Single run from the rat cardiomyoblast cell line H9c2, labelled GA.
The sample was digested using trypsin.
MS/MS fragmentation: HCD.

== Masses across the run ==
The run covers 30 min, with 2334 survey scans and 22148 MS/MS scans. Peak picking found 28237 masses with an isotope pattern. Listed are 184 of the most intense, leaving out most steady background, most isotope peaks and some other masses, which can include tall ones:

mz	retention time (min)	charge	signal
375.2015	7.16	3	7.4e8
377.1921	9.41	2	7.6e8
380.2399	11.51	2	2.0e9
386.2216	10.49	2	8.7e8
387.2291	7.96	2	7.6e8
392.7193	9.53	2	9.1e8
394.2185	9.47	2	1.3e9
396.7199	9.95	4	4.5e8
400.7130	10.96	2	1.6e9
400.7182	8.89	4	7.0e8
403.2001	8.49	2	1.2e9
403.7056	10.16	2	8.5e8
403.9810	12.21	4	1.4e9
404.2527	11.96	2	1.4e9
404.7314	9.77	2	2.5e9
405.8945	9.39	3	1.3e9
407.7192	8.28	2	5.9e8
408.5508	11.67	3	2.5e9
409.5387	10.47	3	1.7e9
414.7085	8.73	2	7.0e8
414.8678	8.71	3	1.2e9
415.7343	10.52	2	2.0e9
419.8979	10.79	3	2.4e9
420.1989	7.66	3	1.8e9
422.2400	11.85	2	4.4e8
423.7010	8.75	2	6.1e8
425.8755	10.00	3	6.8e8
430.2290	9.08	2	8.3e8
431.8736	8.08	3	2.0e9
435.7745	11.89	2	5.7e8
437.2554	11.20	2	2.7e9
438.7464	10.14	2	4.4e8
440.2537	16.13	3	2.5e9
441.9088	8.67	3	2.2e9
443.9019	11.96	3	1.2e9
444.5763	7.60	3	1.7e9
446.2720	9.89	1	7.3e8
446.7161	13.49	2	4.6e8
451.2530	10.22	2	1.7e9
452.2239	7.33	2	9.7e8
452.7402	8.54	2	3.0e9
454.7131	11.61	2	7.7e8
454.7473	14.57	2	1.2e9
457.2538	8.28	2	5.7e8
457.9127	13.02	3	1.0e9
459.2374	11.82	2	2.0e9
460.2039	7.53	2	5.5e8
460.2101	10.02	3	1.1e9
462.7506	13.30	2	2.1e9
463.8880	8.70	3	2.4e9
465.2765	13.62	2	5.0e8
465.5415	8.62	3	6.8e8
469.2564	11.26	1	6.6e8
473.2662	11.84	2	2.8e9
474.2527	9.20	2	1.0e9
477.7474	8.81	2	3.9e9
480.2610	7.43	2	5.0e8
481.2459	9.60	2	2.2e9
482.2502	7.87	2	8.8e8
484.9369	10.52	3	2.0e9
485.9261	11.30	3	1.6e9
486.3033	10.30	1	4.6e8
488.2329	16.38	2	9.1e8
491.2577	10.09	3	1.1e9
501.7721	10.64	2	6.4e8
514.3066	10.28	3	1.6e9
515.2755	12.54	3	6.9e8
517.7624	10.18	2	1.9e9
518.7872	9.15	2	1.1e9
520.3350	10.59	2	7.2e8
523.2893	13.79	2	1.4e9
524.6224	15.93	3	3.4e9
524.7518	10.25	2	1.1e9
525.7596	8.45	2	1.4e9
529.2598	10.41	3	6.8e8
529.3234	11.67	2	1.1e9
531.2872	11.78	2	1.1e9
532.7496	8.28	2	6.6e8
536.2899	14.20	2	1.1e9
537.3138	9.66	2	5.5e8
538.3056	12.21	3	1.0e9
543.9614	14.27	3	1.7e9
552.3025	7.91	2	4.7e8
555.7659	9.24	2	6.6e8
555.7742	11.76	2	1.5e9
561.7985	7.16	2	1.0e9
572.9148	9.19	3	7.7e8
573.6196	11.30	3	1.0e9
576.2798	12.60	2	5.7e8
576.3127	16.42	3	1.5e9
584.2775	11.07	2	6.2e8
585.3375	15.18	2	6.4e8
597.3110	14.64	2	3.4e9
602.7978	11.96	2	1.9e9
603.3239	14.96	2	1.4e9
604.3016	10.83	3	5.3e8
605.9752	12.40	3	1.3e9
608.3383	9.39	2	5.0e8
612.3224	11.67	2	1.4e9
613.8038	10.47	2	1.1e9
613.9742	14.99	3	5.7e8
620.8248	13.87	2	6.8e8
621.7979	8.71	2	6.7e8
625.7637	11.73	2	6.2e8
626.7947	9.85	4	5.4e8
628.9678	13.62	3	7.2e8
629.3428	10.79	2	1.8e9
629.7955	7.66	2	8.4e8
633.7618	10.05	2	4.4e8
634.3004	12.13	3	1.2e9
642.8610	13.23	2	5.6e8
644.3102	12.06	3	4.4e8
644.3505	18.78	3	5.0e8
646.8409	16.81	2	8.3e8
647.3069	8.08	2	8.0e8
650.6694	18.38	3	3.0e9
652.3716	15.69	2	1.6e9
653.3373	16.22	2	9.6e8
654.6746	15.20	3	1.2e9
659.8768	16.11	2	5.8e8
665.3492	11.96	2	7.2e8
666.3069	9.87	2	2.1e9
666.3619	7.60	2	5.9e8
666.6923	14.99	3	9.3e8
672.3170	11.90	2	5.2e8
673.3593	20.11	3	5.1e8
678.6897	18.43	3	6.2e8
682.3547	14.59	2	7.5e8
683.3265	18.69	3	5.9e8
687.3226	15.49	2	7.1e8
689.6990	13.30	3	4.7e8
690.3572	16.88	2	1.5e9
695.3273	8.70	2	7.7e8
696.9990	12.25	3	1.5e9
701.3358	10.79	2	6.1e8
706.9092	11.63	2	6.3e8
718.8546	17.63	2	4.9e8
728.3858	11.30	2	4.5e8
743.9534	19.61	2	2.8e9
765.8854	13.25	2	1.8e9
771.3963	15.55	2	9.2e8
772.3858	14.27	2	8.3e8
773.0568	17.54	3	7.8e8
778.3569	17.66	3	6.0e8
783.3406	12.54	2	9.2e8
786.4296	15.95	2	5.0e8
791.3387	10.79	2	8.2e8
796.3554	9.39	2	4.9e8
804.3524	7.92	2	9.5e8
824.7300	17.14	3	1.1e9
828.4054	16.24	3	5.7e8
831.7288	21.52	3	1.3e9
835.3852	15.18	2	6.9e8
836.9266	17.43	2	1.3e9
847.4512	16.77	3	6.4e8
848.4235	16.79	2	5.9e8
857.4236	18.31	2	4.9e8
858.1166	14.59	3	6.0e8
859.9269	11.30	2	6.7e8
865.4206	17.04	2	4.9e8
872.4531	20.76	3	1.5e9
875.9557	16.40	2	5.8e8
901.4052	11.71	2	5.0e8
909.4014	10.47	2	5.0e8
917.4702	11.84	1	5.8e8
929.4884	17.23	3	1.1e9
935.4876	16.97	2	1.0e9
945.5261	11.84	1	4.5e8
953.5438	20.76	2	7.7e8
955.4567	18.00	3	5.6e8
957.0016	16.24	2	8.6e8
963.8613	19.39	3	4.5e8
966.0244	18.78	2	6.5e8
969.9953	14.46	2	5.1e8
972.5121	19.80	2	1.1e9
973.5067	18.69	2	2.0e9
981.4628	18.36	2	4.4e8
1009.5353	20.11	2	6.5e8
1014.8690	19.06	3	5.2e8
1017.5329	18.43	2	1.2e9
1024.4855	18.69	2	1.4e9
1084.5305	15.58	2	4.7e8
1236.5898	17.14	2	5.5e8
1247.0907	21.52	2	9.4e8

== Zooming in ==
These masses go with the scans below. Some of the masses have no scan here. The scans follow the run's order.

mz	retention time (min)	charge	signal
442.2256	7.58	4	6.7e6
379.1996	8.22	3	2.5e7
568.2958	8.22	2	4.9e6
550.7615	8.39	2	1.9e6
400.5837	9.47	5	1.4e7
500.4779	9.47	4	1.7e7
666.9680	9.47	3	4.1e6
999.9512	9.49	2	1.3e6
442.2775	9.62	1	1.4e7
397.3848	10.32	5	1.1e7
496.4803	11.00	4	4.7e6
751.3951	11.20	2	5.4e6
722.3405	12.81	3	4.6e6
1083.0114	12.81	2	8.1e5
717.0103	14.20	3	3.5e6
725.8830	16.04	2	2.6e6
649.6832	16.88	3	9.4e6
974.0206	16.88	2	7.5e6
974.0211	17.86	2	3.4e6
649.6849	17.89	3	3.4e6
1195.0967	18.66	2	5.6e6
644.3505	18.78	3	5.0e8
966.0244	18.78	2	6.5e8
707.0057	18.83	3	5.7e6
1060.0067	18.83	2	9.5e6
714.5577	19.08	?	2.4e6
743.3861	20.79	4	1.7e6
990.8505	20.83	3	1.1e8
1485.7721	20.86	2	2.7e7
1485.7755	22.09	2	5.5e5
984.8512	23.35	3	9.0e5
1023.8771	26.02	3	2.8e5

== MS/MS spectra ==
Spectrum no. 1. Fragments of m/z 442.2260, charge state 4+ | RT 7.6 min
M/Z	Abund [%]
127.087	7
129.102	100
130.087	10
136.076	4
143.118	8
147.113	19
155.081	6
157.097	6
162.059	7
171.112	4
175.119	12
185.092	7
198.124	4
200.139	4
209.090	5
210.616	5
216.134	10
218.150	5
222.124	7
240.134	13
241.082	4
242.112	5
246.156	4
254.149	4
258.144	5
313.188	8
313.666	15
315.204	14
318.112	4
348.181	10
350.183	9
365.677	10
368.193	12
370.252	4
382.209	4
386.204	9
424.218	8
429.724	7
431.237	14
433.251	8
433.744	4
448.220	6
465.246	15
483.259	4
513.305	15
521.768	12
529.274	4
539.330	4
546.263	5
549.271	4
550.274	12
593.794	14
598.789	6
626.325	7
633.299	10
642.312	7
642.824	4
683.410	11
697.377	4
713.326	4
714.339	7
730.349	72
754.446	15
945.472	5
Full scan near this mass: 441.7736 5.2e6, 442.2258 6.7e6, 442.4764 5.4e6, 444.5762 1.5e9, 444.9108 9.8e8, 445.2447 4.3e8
Peak annotations:
| m/z | ion |
|---|---|
| 175.119 | y1 |
| 246.156 | y2 |
| 431.237 | y4 |
| 546.263 | y5 |
| 633.299 | y6 |
| 730.349 | y7 |
| 365.677 | y7^2+ |
| 429.724 | y8^2+ |
| 945.472 | y9 |
| 521.768 | y10^2+ |
| 348.181 | y10^3+ |
| 550.274 | y11^2+ |
| 593.794 | y12^2+ |
| 258.144 | b2 |
| 386.204 | b3 |
| 483.259 | b4 |
| 713.326 | y7-NH3 |
| 240.134 | b2-H2O |
| 368.193 | b3-H2O |
| 185.092 | b3-NH3^2+ |
| 465.246 | b4-H2O |
| 127.087 | int(GP-CO) |
| 155.081 | int(GP) |
| 198.124 | int(SK-H2O) |
| 216.134 | int(SK) |
| 242.112 | int(PSG) |
| 313.188 | int(PSK) |
Peptide: EKQPPSGPSKPSDGQAR
Probability: 99%
Also possible: none close
Probable second peptide in the scan: KAAVPTPAK, charge 2, m/z 441.77; its peaks: y1 147.113, b2 200.139, y2 218.150, y3 315.204, y5 513.305, y7 683.410, y8 754.446

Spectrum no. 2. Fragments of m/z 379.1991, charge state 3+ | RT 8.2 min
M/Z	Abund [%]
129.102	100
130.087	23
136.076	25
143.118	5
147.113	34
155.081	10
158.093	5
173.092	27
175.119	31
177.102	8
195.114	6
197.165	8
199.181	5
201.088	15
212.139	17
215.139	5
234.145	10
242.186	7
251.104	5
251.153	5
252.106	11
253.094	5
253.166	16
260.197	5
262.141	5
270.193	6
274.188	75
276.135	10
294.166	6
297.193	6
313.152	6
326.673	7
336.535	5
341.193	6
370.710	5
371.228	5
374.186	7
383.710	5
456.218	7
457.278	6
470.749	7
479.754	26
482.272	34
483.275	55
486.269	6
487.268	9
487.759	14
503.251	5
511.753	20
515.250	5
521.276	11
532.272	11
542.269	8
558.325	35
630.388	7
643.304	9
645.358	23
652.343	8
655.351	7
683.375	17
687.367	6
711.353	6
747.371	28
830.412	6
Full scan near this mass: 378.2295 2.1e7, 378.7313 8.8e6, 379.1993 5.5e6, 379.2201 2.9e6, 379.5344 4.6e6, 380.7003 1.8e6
Peak annotations:
| m/z | ion |
|---|---|
| 147.113 | y1 |
| 260.197 | y2 |
| 521.276 | y4 |
| 747.371 | y6 |
| 374.186 | y6^2+ |
| 511.753 | y8^2+ |
| 242.186 | b2 |
| 195.114 | b3^2+ |
| 486.269 | b4 |
| 129.102 | y1-H2O |
| 130.087 | y1-NH3 |
| 457.278 | y4-CH4SO |
| 683.375 | y6-CH4SO |
| 830.412 | y7-CH4SO |
| 479.754 | y8-CH4SO^2+ |
Peptide: LKM(+15.99)PEM(+15.99)NIK
Probability: 99%
Also possible: none close

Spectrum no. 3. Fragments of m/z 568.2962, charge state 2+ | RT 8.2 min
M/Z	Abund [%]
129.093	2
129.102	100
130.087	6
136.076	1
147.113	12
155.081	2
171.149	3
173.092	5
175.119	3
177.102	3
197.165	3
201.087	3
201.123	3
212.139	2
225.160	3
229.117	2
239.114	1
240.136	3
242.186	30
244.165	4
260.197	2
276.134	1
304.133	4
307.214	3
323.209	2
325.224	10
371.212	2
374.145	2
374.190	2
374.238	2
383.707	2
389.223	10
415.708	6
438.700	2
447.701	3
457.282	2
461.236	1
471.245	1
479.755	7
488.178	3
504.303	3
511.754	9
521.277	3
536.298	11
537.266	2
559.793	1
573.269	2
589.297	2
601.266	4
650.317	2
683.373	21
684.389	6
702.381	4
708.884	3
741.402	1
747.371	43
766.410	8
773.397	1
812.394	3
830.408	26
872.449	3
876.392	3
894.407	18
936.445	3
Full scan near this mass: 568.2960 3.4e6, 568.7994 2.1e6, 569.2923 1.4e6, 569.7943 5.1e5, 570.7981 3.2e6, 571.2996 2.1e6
The same neutral mass as scan 2, in a different charge state and at about the same time. Recurring here: that scan's b2, y1, y2, y4, y6, y6^2+ and y8^2+.
Peak annotations:
| m/z | ion |
|---|---|
| 147.113 | y1 |
| 260.197 | y2 |
| 374.238 | y3 |
| 521.277 | y4 |
| 650.317 | y5 |
| 747.371 | y6 |
| 374.190 | y6^2+ |
| 894.407 | y7 |
| 447.701 | y7^2+ |
| 511.754 | y8^2+ |
| 242.186 | b2 |
| 389.223 | b3 |
| 876.392 | b7 |
| 438.700 | b7^2+ |
| 129.102 | y1-H2O |
| 130.087 | y1-NH3 |
| 683.373 | y6-CH4SO |
| 830.408 | y7-CH4SO |
| 415.708 | y7-CH4SO^2+ |
| 479.755 | y8-CH4SO^2+ |
| 225.160 | b2-NH3 |
| 325.224 | b3-CH4SO |
| 371.212 | b3-H2O |
| 812.394 | b7-CH4SO |
| 536.298 | precursor-CH4SO^2+ |
| 488.178 | int(PEM(+15.99)N) |
| 601.266 | int(PEM(+15.99)NI) |
Peptide: LKM(+15.99)PEM(+15.99)NIK
Probability: 99%
Also possible: none close

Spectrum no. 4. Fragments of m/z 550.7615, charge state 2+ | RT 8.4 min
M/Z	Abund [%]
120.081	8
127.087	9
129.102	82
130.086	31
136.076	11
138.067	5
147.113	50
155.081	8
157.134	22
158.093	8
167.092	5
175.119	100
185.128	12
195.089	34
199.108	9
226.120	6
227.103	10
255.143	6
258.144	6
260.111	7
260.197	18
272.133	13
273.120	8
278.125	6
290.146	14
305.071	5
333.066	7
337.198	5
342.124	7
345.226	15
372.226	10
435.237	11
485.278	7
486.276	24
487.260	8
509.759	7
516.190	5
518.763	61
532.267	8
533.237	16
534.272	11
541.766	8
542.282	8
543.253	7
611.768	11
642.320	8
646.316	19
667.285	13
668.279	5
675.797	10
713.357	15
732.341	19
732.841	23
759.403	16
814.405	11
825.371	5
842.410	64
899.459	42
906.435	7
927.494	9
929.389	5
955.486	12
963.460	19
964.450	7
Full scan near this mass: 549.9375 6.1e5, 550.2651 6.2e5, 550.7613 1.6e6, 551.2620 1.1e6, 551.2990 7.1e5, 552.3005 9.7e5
Peak annotations:
| m/z | ion |
|---|---|
| 175.119 | y1 |
| 345.226 | y3 |
| 646.316 | y6 |
| 759.403 | y7 |
| 906.435 | y8 |
| 963.460 | y9 |
| 195.089 | b2 |
| 342.124 | b3 |
| 158.093 | y1-NH3 |
| 899.459 | y9-CH4SO |
| 278.125 | b3-CH4SO |
| 167.092 | a2 |
| 518.763 | precursor-CH4SO^2+ |
Peptide: HGM(+15.99)IGEDVAR
Probability: 99%
Also possible: none close

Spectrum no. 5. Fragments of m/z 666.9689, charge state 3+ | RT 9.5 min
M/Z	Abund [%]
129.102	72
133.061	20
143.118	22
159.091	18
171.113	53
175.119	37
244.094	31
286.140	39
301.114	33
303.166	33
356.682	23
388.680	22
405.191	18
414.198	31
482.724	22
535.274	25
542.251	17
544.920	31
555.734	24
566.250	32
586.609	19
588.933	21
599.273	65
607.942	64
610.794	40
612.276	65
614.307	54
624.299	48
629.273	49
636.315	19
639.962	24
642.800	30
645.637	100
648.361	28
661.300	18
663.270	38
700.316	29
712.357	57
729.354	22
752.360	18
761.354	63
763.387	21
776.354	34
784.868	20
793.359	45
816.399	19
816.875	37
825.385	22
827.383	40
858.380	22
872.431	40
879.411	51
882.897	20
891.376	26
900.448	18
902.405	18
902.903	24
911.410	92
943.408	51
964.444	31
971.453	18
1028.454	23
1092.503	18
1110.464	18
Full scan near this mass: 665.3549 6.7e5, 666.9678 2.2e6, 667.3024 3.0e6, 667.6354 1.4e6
Peak annotations:
| m/z | ion |
|---|---|
| 175.119 | y1 |
| 663.270 | y5 |
| 776.354 | y6 |
| 388.680 | y6^2+ |
| 891.376 | y7 |
| 642.800 | y10^2+ |
| 700.316 | y11^2+ |
| 793.359 | y12^2+ |
| 943.408 | y15^2+ |
| 629.273 | y15^3+ |
| 171.113 | b2 |
| 286.140 | b3 |
| 414.198 | b4 |
| 971.453 | b8 |
| 612.276 | b10^2+ |
| 405.191 | y3-CH4SO |
| 542.251 | y4-CH4SO |
| 599.273 | y5-CH4SO |
| 712.357 | y6-CH4SO |
| 356.682 | y6-CH4SO^2+ |
| 827.383 | y7-CH4SO |
| 964.444 | y8-CH4SO |
| 1092.503 | y9-CH4SO |
| 761.354 | y12-CH4SO^2+ |
| 911.410 | y15-CH4SO^2+ |
| 825.385 | b7-H2O |
| 143.118 | a2 |
| 645.637 | precursor-CH4SO^3+ |
| 661.300 | precursor-NH3^3+ |
| 301.114 | int(GDQ) |
| 159.091 | immonium W |
Peptide: IGDQWDKQHDLGHM(+15.99)M(+15.99)R
Probability: 99%
Also possible: none close

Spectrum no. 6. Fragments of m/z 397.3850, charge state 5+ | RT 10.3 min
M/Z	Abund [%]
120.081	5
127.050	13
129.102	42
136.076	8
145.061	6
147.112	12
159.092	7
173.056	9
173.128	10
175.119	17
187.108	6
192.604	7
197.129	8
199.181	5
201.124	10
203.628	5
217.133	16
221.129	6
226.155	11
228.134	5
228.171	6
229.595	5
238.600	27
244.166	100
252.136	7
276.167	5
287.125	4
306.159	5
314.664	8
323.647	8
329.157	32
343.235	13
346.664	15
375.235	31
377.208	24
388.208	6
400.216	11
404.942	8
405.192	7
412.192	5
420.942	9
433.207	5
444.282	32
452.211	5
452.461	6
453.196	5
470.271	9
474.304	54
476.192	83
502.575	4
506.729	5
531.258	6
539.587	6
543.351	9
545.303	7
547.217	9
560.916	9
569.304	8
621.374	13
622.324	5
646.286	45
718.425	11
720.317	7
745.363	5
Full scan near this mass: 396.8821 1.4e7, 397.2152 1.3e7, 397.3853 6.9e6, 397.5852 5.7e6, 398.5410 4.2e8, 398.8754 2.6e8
Peak annotations:
| m/z | ion |
|---|---|
| 175.119 | y1 |
| 306.159 | y2 |
| 453.196 | y3 |
| 506.729 | y8^2+ |
| 159.092 | immonium W |
Peptide: IGDQWDKQHDLGHM(+15.99)MR
Probability: 80%
Also possible: IGDQWDKQHDLGHMM(+15.99)R, 10%

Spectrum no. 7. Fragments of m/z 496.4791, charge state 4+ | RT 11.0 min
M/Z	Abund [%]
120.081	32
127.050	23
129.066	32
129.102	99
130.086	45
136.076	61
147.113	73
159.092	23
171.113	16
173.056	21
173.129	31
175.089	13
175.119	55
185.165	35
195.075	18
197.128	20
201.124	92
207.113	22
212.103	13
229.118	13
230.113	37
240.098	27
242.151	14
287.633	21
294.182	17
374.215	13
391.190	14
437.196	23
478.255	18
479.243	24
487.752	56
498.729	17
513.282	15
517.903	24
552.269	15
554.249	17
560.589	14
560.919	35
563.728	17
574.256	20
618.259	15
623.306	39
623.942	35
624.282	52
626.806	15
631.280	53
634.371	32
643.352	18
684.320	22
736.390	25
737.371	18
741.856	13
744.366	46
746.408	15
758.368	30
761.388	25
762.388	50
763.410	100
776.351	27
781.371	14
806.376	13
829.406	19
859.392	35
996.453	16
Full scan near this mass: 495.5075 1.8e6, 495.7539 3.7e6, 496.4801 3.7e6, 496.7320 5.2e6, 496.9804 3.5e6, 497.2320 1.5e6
Compared with scan 5, the neutral mass is about 16.00 Da lighter. The peaks in common include scan 5's b2 and y1. Moved by the same mass, divided by the ion's charge: scan 5's y15^3+ to 623.942.
Peak annotations:
| m/z | ion |
|---|---|
| 175.119 | y1 |
| 437.196 | y3 |
| 574.256 | y4 |
| 287.633 | y4^2+ |
| 631.280 | y5 |
| 744.366 | y6 |
| 996.453 | y8 |
| 498.729 | y8^2+ |
| 626.806 | y10^2+ |
| 684.320 | y11^2+ |
| 623.942 | y15^3+ |
| 171.113 | b2 |
| 859.392 | b7 |
| 776.351 | y12-H2O^2+ |
| 554.249 | b9-NH3^2+ |
| 159.092 | immonium W |
| 624.282 | y15^3+ isotope |
Peptide: IGDQW(+15.99)DKQHDLGHMMR
Probability: 70%
Also possible: something unlisted, 30%

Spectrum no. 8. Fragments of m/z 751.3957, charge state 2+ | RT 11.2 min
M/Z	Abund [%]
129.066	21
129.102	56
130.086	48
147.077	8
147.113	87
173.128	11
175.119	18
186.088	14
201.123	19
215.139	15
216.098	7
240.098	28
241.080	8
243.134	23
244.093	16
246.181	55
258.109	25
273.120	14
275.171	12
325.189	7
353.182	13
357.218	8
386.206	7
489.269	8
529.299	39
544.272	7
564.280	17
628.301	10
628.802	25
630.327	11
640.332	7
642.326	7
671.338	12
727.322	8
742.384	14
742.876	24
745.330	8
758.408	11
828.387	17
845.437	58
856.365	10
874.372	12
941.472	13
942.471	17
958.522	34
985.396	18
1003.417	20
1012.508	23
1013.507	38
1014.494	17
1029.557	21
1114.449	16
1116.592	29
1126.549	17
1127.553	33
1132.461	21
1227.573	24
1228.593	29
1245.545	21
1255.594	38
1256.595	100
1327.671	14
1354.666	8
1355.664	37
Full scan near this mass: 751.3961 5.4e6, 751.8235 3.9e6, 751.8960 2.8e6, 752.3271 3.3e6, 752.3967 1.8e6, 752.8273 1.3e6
Peak annotations:
| m/z | ion |
|---|---|
| 147.113 | y1 |
| 246.181 | y2 |
| 529.299 | y5 |
| 758.408 | y7 |
| 958.522 | y9 |
| 1029.557 | y10 |
| 1116.592 | y11 |
| 201.123 | b2 |
| 386.206 | b4 |
| 544.272 | b6 |
| 845.437 | b9 |
| 129.102 | y1-H2O |
| 130.086 | y1-NH3 |
| 640.332 | b7-NH3 |
| 173.128 | a2 |
| 742.384 | precursor-H2O^2+ |
| 742.876 | precursor-NH3^2+ |
| 186.088 | int(GQ) |
| 216.098 | int(QS) |
| 273.120 | int(SGQ) |
Peptide: LSGQSAISTQPDAVK
Probability: 99%
Also possible: none close

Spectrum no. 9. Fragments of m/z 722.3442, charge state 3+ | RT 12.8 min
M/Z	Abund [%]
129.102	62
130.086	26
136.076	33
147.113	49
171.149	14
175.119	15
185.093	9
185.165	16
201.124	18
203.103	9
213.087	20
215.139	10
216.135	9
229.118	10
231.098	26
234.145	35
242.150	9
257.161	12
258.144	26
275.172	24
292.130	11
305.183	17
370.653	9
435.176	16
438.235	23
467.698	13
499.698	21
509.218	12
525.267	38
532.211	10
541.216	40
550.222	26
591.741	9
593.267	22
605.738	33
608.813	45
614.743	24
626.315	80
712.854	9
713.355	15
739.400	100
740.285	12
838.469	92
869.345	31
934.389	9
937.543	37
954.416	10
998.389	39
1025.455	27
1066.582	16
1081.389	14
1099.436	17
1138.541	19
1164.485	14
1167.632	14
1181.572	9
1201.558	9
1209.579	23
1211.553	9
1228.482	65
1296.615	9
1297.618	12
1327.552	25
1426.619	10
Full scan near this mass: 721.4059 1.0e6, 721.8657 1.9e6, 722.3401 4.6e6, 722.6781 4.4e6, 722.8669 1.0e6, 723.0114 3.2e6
Peak annotations:
| m/z | ion |
|---|---|
| 147.113 | y1 |
| 275.172 | y2 |
| 438.235 | y3 |
| 525.267 | y4 |
| 626.315 | y5 |
| 739.400 | y6 |
| 838.469 | y7 |
| 937.543 | y8 |
| 1066.582 | y9 |
| 1167.632 | y10 |
| 713.355 | y12^2+ |
| 593.267 | b5 |
| 370.653 | b6^2+ |
| 869.345 | b7 |
| 435.176 | b7^2+ |
| 998.389 | b8 |
| 499.698 | b8^2+ |
| 1099.436 | b9 |
| 550.222 | b9^2+ |
| 1228.482 | b10 |
| 614.743 | b10^2+ |
| 1327.552 | b11 |
| 1426.619 | b12 |
| 129.102 | y1-H2O |
| 130.086 | y1-NH3 |
| 257.161 | y2-H2O |
| 258.144 | y2-NH3 |
| 934.389 | b8-CH4SO |
| 541.216 | b9-H2O^2+ |
| 1164.485 | b10-CH4SO |
| 605.738 | b10-H2O^2+ |
| 201.124 | int(EV-CO) |
| 203.103 | int(ET-CO) |
| 213.087 | int(ET-H2O) |
| 215.139 | int(IT) |
| 229.118 | int(EV) |
| 231.098 | int(ET) |
| 292.130 | int(YQ) |
| 136.076 | immonium Y |
Peptide: SGRYEM(+15.99)EETEVVITSYQK
Probability: 99%
Also possible: none close

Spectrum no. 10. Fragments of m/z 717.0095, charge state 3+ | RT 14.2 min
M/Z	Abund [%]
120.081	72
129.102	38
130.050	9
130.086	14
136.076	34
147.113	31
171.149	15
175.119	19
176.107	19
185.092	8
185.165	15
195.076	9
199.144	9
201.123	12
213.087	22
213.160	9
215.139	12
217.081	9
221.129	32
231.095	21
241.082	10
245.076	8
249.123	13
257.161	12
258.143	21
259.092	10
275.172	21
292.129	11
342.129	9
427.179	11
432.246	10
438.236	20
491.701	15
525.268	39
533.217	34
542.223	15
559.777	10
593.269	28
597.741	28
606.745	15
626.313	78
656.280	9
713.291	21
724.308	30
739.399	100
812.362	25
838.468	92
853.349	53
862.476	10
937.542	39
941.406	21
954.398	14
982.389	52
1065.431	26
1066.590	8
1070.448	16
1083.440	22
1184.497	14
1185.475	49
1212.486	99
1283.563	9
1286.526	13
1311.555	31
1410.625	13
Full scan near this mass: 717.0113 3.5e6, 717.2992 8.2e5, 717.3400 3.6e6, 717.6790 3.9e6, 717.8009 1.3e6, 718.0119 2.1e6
Against scan 9, the neutral mass is about 16.00 Da lighter. Shared peaks include that scan's y1, y2, y3, y4, y5, y6, y7 and y8. Moved by the same mass, divided by the ion's charge: scan 9's b7 to 853.349, b7^2+ to 427.179, b8 to 982.389, b8^2+ to 491.701, b9 to 1083.440.
Peak annotations:
| m/z | ion |
|---|---|
| 147.113 | y1 |
| 275.172 | y2 |
| 438.236 | y3 |
| 525.268 | y4 |
| 626.313 | y5 |
| 739.399 | y6 |
| 838.468 | y7 |
| 937.542 | y8 |
| 593.269 | b5 |
| 724.308 | b6 |
| 853.349 | b7 |
| 427.179 | b7^2+ |
| 982.389 | b8 |
| 491.701 | b8^2+ |
| 1083.440 | b9 |
| 542.223 | b9^2+ |
| 1212.486 | b10 |
| 606.745 | b10^2+ |
| 1311.555 | b11 |
| 656.280 | b11^2+ |
| 1410.625 | b12 |
| 129.102 | y1-H2O |
| 130.086 | y1-NH3 |
| 257.161 | y2-H2O |
| 258.143 | y2-NH3 |
| 1065.431 | b9-H2O |
| 533.217 | b9-H2O^2+ |
| 597.741 | b10-H2O^2+ |
| 954.398 | a8 |
| 1184.497 | a10 |
| 1283.563 | a11 |
| 171.149 | int(VV-CO) |
| 185.165 | int(VI-CO) |
| 199.144 | int(VV) |
| 213.160 | int(VI) |
| 215.139 | int(IT) |
| 241.082 | int(EE-H2O) |
| 259.092 | int(EE) |
| 292.129 | int(YQ) |
| 136.076 | immonium Y |
Peptide: SGRYEMEETEVVITSYQK
Probability: 99%
Also possible: none close

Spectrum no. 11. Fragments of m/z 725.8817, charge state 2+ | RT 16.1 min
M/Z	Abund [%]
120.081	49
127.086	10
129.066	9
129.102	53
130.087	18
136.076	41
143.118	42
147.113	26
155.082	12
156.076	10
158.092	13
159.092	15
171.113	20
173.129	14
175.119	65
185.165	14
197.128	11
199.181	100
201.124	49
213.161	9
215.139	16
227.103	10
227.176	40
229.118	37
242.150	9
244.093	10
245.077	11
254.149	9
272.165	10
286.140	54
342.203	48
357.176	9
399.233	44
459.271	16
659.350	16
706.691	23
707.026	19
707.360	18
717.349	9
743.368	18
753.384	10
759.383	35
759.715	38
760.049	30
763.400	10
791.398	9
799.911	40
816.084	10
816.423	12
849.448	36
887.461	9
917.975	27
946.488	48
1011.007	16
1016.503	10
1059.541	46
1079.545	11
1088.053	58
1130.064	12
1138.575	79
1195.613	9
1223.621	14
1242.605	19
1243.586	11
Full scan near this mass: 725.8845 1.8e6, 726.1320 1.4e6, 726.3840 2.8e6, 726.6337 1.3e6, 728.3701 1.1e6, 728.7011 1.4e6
Peak annotations: none
Peptide: unidentified

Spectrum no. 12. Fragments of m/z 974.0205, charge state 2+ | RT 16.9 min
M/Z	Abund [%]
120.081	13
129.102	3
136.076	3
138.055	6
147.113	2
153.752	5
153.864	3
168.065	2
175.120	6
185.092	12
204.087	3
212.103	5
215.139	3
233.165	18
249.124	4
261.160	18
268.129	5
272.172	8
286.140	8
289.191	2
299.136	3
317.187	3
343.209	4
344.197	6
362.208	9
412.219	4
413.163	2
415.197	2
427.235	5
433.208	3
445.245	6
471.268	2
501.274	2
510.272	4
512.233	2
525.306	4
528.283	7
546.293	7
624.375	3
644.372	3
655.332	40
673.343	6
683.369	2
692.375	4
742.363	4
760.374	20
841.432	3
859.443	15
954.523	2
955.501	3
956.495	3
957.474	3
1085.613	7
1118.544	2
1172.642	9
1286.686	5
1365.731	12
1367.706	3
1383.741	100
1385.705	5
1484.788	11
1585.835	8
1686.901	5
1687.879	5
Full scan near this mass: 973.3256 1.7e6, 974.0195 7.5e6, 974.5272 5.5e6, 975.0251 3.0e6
Peak annotations:
| m/z | ion |
|---|---|
| 175.120 | y1 |
| 272.172 | y2 |
| 343.209 | y3 |
| 471.268 | y4 |
| 673.343 | y5 |
| 760.374 | y6 |
| 859.443 | y7 |
| 1085.613 | y9 |
| 1172.642 | y10 |
| 1286.686 | y11 |
| 1383.741 | y12 |
| 692.375 | y12^2+ |
| 1484.788 | y13 |
| 1585.835 | y14 |
| 261.160 | b2 |
| 362.208 | b3 |
| 742.363 | y6-H2O |
| 841.432 | y7-H2O |
| 954.523 | y8-H2O |
| 955.501 | y8-NH3 |
| 1365.731 | y12-H2O |
| 683.369 | y12-H2O^2+ |
| 344.197 | b3-H2O |
| 445.245 | b4-H2O |
| 546.293 | b5-H2O |
| 233.165 | a2 |
| 212.103 | int(PN) |
| 215.139 | int(LT) |
| 299.136 | int(PNS) |
| 412.219 | int(PNSL) |
| 525.306 | int(PNSLL) |
| 624.375 | int(PNSLLV) |
| 120.081 | immonium F |
Peptide: FLTTTPNSLLVSW(+15.99)QAPR
Probability: 90%
Also possible: none close

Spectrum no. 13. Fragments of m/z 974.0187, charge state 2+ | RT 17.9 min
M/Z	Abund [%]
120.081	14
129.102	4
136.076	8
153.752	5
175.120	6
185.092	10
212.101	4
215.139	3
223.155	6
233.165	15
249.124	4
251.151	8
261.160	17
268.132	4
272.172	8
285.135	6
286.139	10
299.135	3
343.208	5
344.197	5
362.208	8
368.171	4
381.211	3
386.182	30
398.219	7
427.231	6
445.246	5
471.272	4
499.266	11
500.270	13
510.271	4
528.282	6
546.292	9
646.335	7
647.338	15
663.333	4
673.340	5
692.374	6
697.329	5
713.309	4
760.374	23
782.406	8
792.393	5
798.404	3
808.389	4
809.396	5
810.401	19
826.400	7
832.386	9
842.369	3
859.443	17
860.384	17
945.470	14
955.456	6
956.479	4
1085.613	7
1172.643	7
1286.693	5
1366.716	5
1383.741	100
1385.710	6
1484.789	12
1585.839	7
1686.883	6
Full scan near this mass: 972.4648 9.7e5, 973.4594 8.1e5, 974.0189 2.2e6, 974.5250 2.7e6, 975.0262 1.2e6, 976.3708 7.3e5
The same precursor as scan 12. Recurring here: scan 12's y7, y9, y10, y11, y12, y12^2+, y13 and y14.
Peak annotations:
| m/z | ion |
|---|---|
| 175.120 | y1 |
| 272.172 | y2 |
| 343.208 | y3 |
| 471.272 | y4 |
| 673.340 | y5 |
| 760.374 | y6 |
| 859.443 | y7 |
| 1085.613 | y9 |
| 1172.643 | y10 |
| 1286.693 | y11 |
| 1383.741 | y12 |
| 692.374 | y12^2+ |
| 1484.789 | y13 |
| 1585.839 | y14 |
| 1686.883 | y15 |
| 261.160 | b2 |
| 362.208 | b3 |
| 1366.716 | y12-NH3 |
| 344.197 | b3-H2O |
| 445.246 | b4-H2O |
| 546.292 | b5-H2O |
| 233.165 | a2 |
| 212.101 | int(PN) |
| 215.139 | int(LT) |
| 299.135 | int(PNS) |
| 120.081 | immonium F |
Peptide: FLTTTPNSLLVSW(+15.99)QAPR
Probability: 90%
Also possible: none close

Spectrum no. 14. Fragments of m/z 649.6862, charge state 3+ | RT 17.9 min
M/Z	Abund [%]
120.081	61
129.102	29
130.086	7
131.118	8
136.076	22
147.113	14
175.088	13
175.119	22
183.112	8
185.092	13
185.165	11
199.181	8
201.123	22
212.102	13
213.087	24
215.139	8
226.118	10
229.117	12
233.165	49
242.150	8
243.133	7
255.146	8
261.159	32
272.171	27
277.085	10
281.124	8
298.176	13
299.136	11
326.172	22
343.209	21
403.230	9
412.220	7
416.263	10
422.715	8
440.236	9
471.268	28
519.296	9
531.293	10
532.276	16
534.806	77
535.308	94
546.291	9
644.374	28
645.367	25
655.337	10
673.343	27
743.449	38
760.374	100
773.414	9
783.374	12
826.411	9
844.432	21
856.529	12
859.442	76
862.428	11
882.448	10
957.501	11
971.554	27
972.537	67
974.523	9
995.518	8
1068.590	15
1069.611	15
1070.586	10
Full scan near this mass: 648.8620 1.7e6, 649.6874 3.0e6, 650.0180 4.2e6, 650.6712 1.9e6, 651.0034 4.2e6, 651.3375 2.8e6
The same neutral mass as scan 12, at another charge. The peaks in common include scan 12's b2, y1, y2, y3, y4, y5, y6 and y7.
Peak annotations:
| m/z | ion |
|---|---|
| 175.119 | y1 |
| 272.171 | y2 |
| 343.209 | y3 |
| 471.268 | y4 |
| 673.343 | y5 |
| 760.374 | y6 |
| 859.442 | y7 |
| 261.159 | b2 |
| 862.428 | b8 |
| 255.146 | y2-NH3 |
| 1068.590 | y9-NH3 |
| 546.291 | b5-H2O |
| 957.501 | b9-H2O |
| 1070.586 | b10-H2O |
| 233.165 | a2 |
| 183.112 | int(SL-H2O) |
| 201.123 | int(SL) |
| 212.102 | int(PN) |
| 215.139 | int(LT) |
| 281.124 | int(PNS-H2O) |
| 299.136 | int(PNS) |
| 412.220 | int(PNSL) |
| 120.081 | immonium F |
Peptide: FLTTTPNSLLVSW(+15.99)QAPR
Probability: 90%
Also possible: none close

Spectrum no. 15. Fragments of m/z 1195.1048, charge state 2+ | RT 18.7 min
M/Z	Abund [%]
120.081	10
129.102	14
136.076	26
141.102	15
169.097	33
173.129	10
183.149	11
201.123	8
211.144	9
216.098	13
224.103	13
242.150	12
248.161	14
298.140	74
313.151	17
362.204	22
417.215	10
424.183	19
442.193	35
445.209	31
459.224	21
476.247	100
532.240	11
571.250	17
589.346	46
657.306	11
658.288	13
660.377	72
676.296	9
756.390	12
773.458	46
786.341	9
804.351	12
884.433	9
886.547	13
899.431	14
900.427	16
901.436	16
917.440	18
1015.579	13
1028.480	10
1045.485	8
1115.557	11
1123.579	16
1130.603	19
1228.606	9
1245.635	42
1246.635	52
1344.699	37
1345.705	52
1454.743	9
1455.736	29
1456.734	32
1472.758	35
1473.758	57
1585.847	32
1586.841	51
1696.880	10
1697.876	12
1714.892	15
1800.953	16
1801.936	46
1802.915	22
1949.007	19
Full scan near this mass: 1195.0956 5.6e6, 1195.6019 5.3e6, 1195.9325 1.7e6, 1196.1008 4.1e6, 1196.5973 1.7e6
Peak annotations:
| m/z | ion |
|---|---|
| 248.161 | y2 |
| 362.204 | y3 |
| 476.247 | y4 |
| 660.377 | y6 |
| 773.458 | y7 |
| 886.547 | y8 |
| 1015.579 | y9 |
| 1130.603 | y10 |
| 1245.635 | y11 |
| 1344.699 | y12 |
| 1472.758 | y13 |
| 1585.847 | y14 |
| 1800.953 | y16 |
| 313.151 | b4 |
| 442.193 | b5 |
| 676.296 | b7 |
| 804.351 | b8 |
| 917.440 | b9 |
| 1045.485 | b10 |
| 129.102 | y1-H2O |
| 459.224 | y4-NH3 |
| 1228.606 | y11-NH3 |
| 1454.743 | y13-H2O |
| 1455.736 | y13-NH3 |
| 1696.880 | y15-NH3 |
| 224.103 | b3-H2O |
| 424.183 | b5-H2O |
| 571.250 | b6-H2O |
| 658.288 | b7-H2O |
| 786.341 | b8-H2O |
| 899.431 | b9-H2O |
| 1028.480 | b10-NH3 |
| 141.102 | int(PA-CO) |
| 169.097 | int(PA) |
| 216.098 | int(SQ) |
| 242.150 | int(QL) |
| 298.140 | int(PAE) |
| 445.209 | int(PAEF) |
| 532.240 | int(PAEFS) |
| 120.081 | immonium F |
| 900.427 | b9-H2O isotope |
| 901.436 | b9-H2O 2nd isotope |
| 1246.635 | y11 isotope |
| 1345.705 | y12 isotope |
| 1456.734 | y13-NH3 isotope |
| 1473.758 | y13 isotope |
| 1586.841 | y14 isotope |
| 1697.876 | y15-NH3 isotope |
Peptide: GSPAEFSQLQVDDEILAINNTK
Probability: 80%
Also possible: GSPAEFSQLQVDDEIIAINNTK, 20%

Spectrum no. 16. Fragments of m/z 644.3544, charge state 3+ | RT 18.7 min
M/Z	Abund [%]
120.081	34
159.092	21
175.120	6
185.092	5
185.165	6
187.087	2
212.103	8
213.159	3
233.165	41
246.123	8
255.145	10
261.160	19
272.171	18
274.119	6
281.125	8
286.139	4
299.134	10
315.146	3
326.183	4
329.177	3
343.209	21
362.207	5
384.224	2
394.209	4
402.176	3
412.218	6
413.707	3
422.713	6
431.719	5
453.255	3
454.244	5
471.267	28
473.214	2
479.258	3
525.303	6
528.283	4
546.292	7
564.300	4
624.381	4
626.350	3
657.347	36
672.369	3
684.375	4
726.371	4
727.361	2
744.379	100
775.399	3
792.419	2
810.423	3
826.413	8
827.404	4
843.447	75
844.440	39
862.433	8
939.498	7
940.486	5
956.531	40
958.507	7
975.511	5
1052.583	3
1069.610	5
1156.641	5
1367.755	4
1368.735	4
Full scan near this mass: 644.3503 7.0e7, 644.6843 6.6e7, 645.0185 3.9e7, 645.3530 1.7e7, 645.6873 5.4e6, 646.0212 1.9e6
Against scan 13, the neutral mass is about 15.98 Da lighter. Shared peaks include that scan's b2, b3, y1, y2, y3 and y4. Moved by the same mass: that scan's y5 to 657.347, y6 to 744.379, y7 to 843.447, y9 to 1069.610, y10 to 1156.641.
Peak annotations:
| m/z | ion |
|---|---|
| 175.120 | y1 |
| 272.171 | y2 |
| 343.209 | y3 |
| 471.267 | y4 |
| 657.347 | y5 |
| 329.177 | y5^2+ |
| 744.379 | y6 |
| 843.447 | y7 |
| 956.531 | y8 |
| 1069.610 | y9 |
| 1156.641 | y10 |
| 1367.755 | y12 |
| 684.375 | y12^2+ |
| 261.160 | b2 |
| 362.207 | b3 |
| 564.300 | b5 |
| 775.399 | b7 |
| 862.433 | b8 |
| 975.511 | b9 |
| 255.145 | y2-NH3 |
| 326.183 | y3-NH3 |
| 453.255 | y4-H2O |
| 454.244 | y4-NH3 |
| 726.371 | y6-H2O |
| 826.413 | y7-NH3 |
| 939.498 | y8-NH3 |
| 1052.583 | y9-NH3 |
| 546.292 | b5-H2O |
| 233.165 | a2 |
| 185.165 | int(LV-CO) |
| 212.103 | int(PN) |
| 213.159 | int(LV) |
| 246.123 | int(SW-CO) |
| 274.119 | int(SW) |
| 281.125 | int(PNS-H2O) |
| 299.134 | int(PNS) |
| 315.146 | int(WQ) |
| 402.176 | int(SWQ) |
| 412.218 | int(PNSL) |
| 473.214 | int(SWQA) |
| 525.303 | int(PNSLL) |
| 120.081 | immonium F |
| 159.092 | immonium W |
Peptide: FLTTTPNSLLVSWQAPR
Probability: 99%
Also possible: none close

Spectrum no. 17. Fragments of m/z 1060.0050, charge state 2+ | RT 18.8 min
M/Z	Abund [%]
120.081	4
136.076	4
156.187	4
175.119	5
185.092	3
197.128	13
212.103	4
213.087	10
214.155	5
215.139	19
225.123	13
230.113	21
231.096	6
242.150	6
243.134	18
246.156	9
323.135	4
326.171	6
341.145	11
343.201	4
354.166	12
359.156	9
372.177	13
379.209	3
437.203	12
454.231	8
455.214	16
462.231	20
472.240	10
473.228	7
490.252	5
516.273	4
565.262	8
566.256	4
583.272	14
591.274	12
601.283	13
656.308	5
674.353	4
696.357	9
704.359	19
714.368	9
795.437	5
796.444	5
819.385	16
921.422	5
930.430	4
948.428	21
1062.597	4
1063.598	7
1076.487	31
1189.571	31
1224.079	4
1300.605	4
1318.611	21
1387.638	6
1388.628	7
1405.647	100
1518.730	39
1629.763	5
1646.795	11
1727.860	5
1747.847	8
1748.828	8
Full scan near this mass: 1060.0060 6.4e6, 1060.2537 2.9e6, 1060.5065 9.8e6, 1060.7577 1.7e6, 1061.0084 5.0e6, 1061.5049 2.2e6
Peak annotations:
| m/z | ion |
|---|---|
| 246.156 | y2 |
| 462.231 | y4 |
| 591.274 | y5 |
| 704.359 | y6 |
| 819.385 | y7 |
| 948.428 | y8 |
| 1076.487 | y9 |
| 1189.571 | y10 |
| 1318.611 | y11 |
| 1405.647 | y12 |
| 1518.730 | y13 |
| 1646.795 | y14 |
| 1747.847 | y15 |
| 243.134 | b2 |
| 372.177 | b3 |
| 473.228 | b4 |
| 601.283 | b5 |
| 714.368 | b6 |
| 1387.638 | y12-H2O |
| 1388.628 | y12-NH3 |
| 1629.763 | y14-NH3 |
| 225.123 | b2-H2O |
| 354.166 | b3-H2O |
| 455.214 | b4-H2O |
| 583.272 | b5-H2O |
| 696.357 | b6-H2O |
| 215.139 | a2 |
| 212.103 | int(TQ-H2O) |
| 213.087 | int(ET-H2O) |
| 214.155 | int(QI-CO) |
| 230.113 | int(TQ) |
| 231.096 | int(ET) |
| 242.150 | int(QI) |
| 341.145 | int(ETQ-H2O) |
| 359.156 | int(ETQ) |
| 472.240 | int(LETQ) |
Peptide: ELETQISELQEDLESERA
Probability: 99%
Also possible: none close

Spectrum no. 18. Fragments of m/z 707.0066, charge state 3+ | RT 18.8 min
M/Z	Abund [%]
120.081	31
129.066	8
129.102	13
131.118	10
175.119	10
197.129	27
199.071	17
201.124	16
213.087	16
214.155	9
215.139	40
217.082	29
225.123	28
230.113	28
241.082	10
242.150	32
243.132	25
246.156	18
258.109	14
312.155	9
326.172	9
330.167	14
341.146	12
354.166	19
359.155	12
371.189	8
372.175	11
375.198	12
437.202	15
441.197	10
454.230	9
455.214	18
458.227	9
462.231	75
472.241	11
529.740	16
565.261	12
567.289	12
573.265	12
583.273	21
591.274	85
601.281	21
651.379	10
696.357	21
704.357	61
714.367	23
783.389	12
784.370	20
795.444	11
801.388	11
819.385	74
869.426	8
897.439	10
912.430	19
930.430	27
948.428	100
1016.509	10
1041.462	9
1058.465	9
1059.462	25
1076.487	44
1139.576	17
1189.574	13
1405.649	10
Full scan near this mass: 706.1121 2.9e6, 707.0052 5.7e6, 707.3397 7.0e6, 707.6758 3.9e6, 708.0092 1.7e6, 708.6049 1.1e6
The same neutral mass as scan 17, in a different charge state and at about the same time. The peaks in common include that scan's y4, y5, y6, y7, y8, y9, y10 and y12.
Peak annotations:
| m/z | ion |
|---|---|
| 246.156 | y2 |
| 375.198 | y3 |
| 462.231 | y4 |
| 591.274 | y5 |
| 704.357 | y6 |
| 819.385 | y7 |
| 948.428 | y8 |
| 1076.487 | y9 |
| 1189.574 | y10 |
| 1405.649 | y12 |
| 243.132 | b2 |
| 372.175 | b3 |
| 601.281 | b5 |
| 714.367 | b6 |
| 573.265 | y5-H2O |
| 1058.465 | y9-H2O |
| 1059.462 | y9-NH3 |
| 529.740 | y9-H2O^2+ |
| 225.123 | b2-H2O |
| 354.166 | b3-H2O |
| 455.214 | b4-H2O |
| 583.273 | b5-H2O |
| 696.357 | b6-H2O |
| 783.389 | b7-H2O |
| 784.370 | b7-NH3 |
| 912.430 | b8-H2O |
| 215.139 | a2 |
| 199.071 | int(SE-H2O) |
| 201.124 | int(IS) |
| 214.155 | int(QI-CO) |
| 217.082 | int(SE) |
| 230.113 | int(TQ) |
| 242.150 | int(QI) |
| 258.109 | int(QE) |
| 312.155 | int(ISE-H2O) |
| 330.167 | int(ISE) |
| 341.146 | int(ETQ-H2O) |
| 359.155 | int(ETQ) |
| 458.227 | int(QISE) |
| 472.241 | int(LETQ) |
Peptide: ELETQISELQEDLESERA
Probability: 99%
Also possible: none close

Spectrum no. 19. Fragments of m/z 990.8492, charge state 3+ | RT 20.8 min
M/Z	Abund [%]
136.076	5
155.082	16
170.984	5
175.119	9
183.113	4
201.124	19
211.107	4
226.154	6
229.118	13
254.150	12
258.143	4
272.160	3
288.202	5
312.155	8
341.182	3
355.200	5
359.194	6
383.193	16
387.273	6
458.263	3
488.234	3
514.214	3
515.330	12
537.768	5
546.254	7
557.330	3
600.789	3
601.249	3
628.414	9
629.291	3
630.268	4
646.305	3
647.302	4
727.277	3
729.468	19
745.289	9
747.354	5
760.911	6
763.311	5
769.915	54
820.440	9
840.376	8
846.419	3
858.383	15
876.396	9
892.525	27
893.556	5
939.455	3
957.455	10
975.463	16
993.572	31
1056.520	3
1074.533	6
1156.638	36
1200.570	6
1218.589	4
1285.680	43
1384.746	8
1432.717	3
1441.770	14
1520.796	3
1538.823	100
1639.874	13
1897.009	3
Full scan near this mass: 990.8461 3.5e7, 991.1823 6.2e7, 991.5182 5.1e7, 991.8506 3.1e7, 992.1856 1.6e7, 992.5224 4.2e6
Peak annotations:
| m/z | ion |
|---|---|
| 175.119 | y1 |
| 288.202 | y2 |
| 387.273 | y3 |
| 515.330 | y4 |
| 628.414 | y5 |
| 729.468 | y6 |
| 892.525 | y7 |
| 993.572 | y8 |
| 1156.638 | y9 |
| 1285.680 | y10 |
| 1384.746 | y11 |
| 1441.770 | y12 |
| 1538.823 | y13 |
| 769.915 | y13^2+ |
| 1639.874 | y14 |
| 820.440 | y14^2+ |
| 1897.009 | y17 |
| 229.118 | b2 |
| 763.311 | b8 |
| 876.396 | b9 |
| 975.463 | b10 |
| 1074.533 | b11 |
| 1218.589 | b13 |
| 1432.717 | b15 |
| 760.911 | y13-H2O^2+ |
| 211.107 | b2-H2O |
| 312.155 | b3-H2O |
| 514.214 | b5-H2O |
| 601.249 | b6-H2O |
| 858.383 | b9-H2O |
| 957.455 | b10-H2O |
| 1056.520 | b11-H2O |
| 1200.570 | b13-H2O |
| 201.124 | a2 |
| 155.082 | int(PG) |
| 254.150 | int(PGV) |
| 258.143 | int(GSI) |
| 272.160 | int(GLT) |
| 355.200 | int(TPGV) |
| 359.194 | int(SGLT) |
| 383.193 | int(PGVE) |
| 546.254 | int(PGVEY) |
| 647.302 | int(PGVEYT) |
| 136.076 | immonium Y |
Peptide: EVTSDSGSIVVSGLTPGVEYTYTIQVLR
Probability: 99%
Also possible: none close

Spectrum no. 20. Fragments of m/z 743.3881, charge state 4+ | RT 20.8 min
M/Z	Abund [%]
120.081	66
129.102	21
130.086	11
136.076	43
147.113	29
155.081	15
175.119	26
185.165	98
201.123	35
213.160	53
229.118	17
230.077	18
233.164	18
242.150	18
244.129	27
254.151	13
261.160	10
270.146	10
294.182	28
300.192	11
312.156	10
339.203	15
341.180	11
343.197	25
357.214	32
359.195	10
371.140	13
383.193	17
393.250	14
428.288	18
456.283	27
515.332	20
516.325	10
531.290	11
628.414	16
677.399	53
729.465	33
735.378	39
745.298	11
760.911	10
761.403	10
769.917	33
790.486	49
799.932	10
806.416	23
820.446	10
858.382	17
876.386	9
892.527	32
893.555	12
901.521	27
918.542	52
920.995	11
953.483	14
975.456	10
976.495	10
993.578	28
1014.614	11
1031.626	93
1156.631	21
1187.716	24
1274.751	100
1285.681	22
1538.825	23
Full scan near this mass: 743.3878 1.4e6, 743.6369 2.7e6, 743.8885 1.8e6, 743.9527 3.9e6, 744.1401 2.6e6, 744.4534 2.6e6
The same neutral mass as scan 19, in a different charge state and at about the same time. Recurring here: scan 19's y6, y7, y8, y9, y10, y13, y13^2+ and y14^2+.
Peak annotations:
| m/z | ion |
|---|---|
| 175.119 | y1 |
| 515.332 | y4 |
| 628.414 | y5 |
| 729.465 | y6 |
| 892.527 | y7 |
| 993.578 | y8 |
| 1156.631 | y9 |
| 1285.681 | y10 |
| 1538.825 | y13 |
| 769.917 | y13^2+ |
| 820.446 | y14^2+ |
| 229.118 | b2 |
| 876.386 | b9 |
| 975.456 | b10 |
| 760.911 | y13-H2O^2+ |
| 761.403 | y13-NH3^2+ |
| 312.156 | b3-H2O |
| 745.298 | b8-H2O |
| 858.382 | b9-H2O |
| 201.123 | a2 |
| 244.129 | int(VSG) |
| 254.151 | int(PGV) |
| 343.197 | int(TIQ) |
| 359.195 | int(SGLT) |
| 383.193 | int(PGVE) |
| 136.076 | immonium Y |
Peptide: EVTSDSGSIVVSGLTPGVEYTYTIQVLR
Probability: 90%
Also possible: none close
Probable second peptide in the scan: VISGVLQLGNIVFK, charge 2, m/z 743.95; its peaks: y1 147.113, b2 213.160, y2 294.182, b3 300.192, b4 357.214, y3 393.250, b5 456.283, y6 677.399, y7 790.486, y8 918.542, y9 1031.626, y11 1187.716, y12 1274.751

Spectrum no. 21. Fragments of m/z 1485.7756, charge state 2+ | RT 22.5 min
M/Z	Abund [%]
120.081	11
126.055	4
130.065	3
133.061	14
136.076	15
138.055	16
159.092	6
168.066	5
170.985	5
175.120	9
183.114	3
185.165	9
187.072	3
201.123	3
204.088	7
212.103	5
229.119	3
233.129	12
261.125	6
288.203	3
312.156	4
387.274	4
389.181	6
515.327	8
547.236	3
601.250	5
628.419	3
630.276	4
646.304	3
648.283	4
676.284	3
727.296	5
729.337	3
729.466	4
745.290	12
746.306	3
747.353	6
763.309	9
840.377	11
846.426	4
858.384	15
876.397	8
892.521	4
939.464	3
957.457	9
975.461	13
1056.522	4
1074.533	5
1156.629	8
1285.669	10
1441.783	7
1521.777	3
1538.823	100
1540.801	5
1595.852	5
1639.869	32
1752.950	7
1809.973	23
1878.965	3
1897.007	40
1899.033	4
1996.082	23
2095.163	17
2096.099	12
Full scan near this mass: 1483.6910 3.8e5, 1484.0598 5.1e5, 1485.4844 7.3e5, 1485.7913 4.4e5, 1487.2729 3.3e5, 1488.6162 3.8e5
Same neutral mass as scan 19, at another charge, but 2 min later. Recurring here: that scan's y6, y7, y9, y10, y12, y13, y14 and y17.
Peak annotations:
| m/z | ion |
|---|---|
| 175.120 | y1 |
| 288.203 | y2 |
| 387.274 | y3 |
| 515.327 | y4 |
| 628.419 | y5 |
| 729.466 | y6 |
| 892.521 | y7 |
| 1156.629 | y9 |
| 1285.669 | y10 |
| 1441.783 | y12 |
| 1538.823 | y13 |
| 1639.869 | y14 |
| 1752.950 | y15 |
| 1809.973 | y16 |
| 1897.007 | y17 |
| 1996.082 | y18 |
| 2095.163 | y19 |
| 229.119 | b2 |
| 676.284 | b7 |
| 763.309 | b8 |
| 876.397 | b9 |
| 975.461 | b10 |
| 1074.533 | b11 |
| 1521.777 | y13-NH3 |
| 1878.965 | y17-H2O |
| 312.156 | b3-H2O |
| 601.250 | b6-H2O |
| 745.290 | b8-H2O |
| 858.384 | b9-H2O |
| 957.457 | b10-H2O |
| 1056.522 | b11-H2O |
| 201.123 | a2 |
| 648.283 | a7 |
| 136.076 | immonium Y |
Peptide: EVTSDSGSIVVSGLTPGVEYTYTIQVLR
Probability: 99%
Also possible: none close

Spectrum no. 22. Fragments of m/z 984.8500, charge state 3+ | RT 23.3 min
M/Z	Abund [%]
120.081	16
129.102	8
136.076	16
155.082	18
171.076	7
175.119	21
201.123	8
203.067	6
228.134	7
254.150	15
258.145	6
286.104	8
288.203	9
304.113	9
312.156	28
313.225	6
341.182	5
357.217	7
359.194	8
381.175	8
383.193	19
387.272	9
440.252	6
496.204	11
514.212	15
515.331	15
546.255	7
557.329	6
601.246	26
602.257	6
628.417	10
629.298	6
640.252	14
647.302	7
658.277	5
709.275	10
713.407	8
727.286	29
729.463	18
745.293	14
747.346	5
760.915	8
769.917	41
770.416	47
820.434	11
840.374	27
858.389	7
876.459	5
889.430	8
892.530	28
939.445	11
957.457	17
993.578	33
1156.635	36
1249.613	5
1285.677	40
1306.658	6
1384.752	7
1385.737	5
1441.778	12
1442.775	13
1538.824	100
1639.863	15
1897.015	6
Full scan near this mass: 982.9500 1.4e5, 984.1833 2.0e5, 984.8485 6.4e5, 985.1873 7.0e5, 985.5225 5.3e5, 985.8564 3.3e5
Peak annotations:
| m/z | ion |
|---|---|
| 175.119 | y1 |
| 288.203 | y2 |
| 387.272 | y3 |
| 515.331 | y4 |
| 628.417 | y5 |
| 729.463 | y6 |
| 892.530 | y7 |
| 993.578 | y8 |
| 1156.635 | y9 |
| 1285.677 | y10 |
| 1384.752 | y11 |
| 1441.778 | y12 |
| 1538.824 | y13 |
| 769.917 | y13^2+ |
| 1639.863 | y14 |
| 820.434 | y14^2+ |
| 1897.015 | y17 |
| 514.212 | b5 |
| 601.246 | b6 |
| 658.277 | b7 |
| 745.293 | b8 |
| 858.389 | b9 |
| 957.457 | b10 |
| 760.915 | y13-H2O^2+ |
| 312.156 | b3-H2O |
| 381.175 | b4-H2O |
| 496.204 | b5-H2O |
| 640.252 | b7-H2O |
| 727.286 | b8-H2O |
| 840.374 | b9-H2O |
| 939.445 | b10-H2O |
| 201.123 | a2 |
| 155.082 | int(PG) |
| 171.076 | int(TS(-18.01)) |
| 203.067 | int(DS) |
| 228.134 | int(QV) |
| 254.150 | int(PGV) |
| 258.145 | int(GSI) |
| 286.104 | int(TS(-18.01)D) |
| 357.217 | int(GSIV) |
| 359.194 | int(SGLT) |
| 383.193 | int(PGVE) |
| 546.255 | int(PGVEY) |
| 647.302 | int(PGVEYT) |
| 136.076 | immonium Y |
| 770.416 | y13^2+ isotope |
| 1442.775 | y12 isotope |
Peptide: EVTS(-18.01)DSGSIVVSGLTPGVEYTYTIQVLR
Probability: 40%
Also possible: EVT(-18.01)SDSGSIVVSGLTPGVEYTYTIQVLR, 25%; E(-18.01)VTSDSGSIVVSGLTPGVEYTYTIQVLR, 20%; something unlisted, 15%

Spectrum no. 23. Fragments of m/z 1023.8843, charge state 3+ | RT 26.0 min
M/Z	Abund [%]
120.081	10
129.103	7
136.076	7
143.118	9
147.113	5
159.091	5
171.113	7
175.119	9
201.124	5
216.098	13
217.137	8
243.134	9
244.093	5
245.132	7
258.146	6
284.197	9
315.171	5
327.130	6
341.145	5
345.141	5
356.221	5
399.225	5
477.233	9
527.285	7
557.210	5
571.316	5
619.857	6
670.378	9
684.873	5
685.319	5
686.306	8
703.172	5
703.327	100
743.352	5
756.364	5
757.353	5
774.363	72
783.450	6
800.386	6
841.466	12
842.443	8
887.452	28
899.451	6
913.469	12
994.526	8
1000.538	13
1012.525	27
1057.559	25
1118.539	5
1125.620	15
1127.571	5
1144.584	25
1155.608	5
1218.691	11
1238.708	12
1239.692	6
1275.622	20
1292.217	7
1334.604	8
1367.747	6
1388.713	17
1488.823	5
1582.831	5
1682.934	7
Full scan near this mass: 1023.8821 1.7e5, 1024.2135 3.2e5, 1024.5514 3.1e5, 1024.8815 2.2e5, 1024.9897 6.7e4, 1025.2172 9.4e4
Peak annotations:
| m/z | ion |
|---|---|
| 147.113 | y1 |
| 477.233 | y4 |
| 703.327 | y6 |
| 774.363 | y7 |
| 887.452 | y8 |
| 1000.538 | y9 |
| 1057.559 | y10 |
| 1144.584 | y11 |
| 1275.622 | y12 |
| 1388.713 | y13 |
| 171.113 | b2 |
| 284.197 | b3 |
| 399.225 | b4 |
| 527.285 | b5 |
| 743.352 | b7 |
| 800.386 | b8 |
| 913.469 | b9 |
| 1012.525 | b10 |
| 1125.620 | b11 |
| 1238.708 | b12 |
| 1367.747 | b13 |
| 1582.831 | b15 |
| 129.103 | y1-H2O |
| 258.146 | y2-H2O |
| 685.319 | y6-H2O |
| 686.306 | y6-NH3 |
| 756.364 | y7-H2O |
| 1127.571 | y11-NH3 |
| 1155.608 | y22-NH3^2+ |
| 994.526 | b10-H2O |
| 143.118 | a2 |
| 216.098 | int(SQ) |
| 217.137 | int(IM-CO) |
| 243.134 | int(LE) |
| 244.093 | int(DQ) |
| 245.132 | int(IM) |
| 327.130 | int(QDT-H2O) |
| 341.145 | int(PEN) |
| 345.141 | int(QDT) |
| 356.221 | int(LLE) |
Peptide: GLIDQDTGLVLLESQVIMSGLIAPENSEK
Probability: 90%
Also possible: none close

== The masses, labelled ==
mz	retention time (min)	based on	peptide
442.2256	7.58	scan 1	EKQPPSGPSKPSDGQAR
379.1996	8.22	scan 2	LKM(+15.99)PEM(+15.99)NIK
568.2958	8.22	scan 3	LKM(+15.99)PEM(+15.99)NIK
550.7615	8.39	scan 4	HGM(+15.99)IGEDVAR
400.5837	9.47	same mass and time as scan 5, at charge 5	IGDQWDKQHDLGHM(+15.99)M(+15.99)R
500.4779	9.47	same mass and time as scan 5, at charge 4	IGDQWDKQHDLGHM(+15.99)M(+15.99)R
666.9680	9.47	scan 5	IGDQWDKQHDLGHM(+15.99)M(+15.99)R
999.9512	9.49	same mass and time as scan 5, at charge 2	IGDQWDKQHDLGHM(+15.99)M(+15.99)R
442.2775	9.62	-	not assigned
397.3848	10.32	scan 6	IGDQWDKQHDLGHM(+15.99)MR (site uncertain)
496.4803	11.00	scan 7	IGDQW(+15.99)DKQHDLGHMMR (uncertain)
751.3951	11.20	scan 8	LSGQSAISTQPDAVK
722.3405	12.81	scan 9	SGRYEM(+15.99)EETEVVITSYQK
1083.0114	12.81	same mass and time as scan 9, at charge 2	SGRYEM(+15.99)EETEVVITSYQK
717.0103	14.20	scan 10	SGRYEMEETEVVITSYQK
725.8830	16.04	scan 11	not assigned
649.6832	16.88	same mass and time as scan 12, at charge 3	FLTTTPNSLLVSW(+15.99)QAPR
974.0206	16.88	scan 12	FLTTTPNSLLVSW(+15.99)QAPR
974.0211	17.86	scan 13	FLTTTPNSLLVSW(+15.99)QAPR
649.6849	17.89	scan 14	FLTTTPNSLLVSW(+15.99)QAPR
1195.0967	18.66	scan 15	GSPAEFSQLQVDDEILAINNTK (I or L uncertain)
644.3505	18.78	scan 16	FLTTTPNSLLVSWQAPR
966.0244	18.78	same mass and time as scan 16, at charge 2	FLTTTPNSLLVSWQAPR
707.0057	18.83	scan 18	ELETQISELQEDLESERA
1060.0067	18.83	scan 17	ELETQISELQEDLESERA
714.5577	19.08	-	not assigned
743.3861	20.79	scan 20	EVTSDSGSIVVSGLTPGVEYTYTIQVLR
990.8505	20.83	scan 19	EVTSDSGSIVVSGLTPGVEYTYTIQVLR
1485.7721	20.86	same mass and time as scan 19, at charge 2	EVTSDSGSIVVSGLTPGVEYTYTIQVLR
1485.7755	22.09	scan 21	EVTSDSGSIVVSGLTPGVEYTYTIQVLR
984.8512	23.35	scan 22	EVTS(-18.01)DSGSIVVSGLTPGVEYTYTIQVLR (site uncertain)
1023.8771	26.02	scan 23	GLIDQDTGLVLLESQVIMSGLIAPENSEK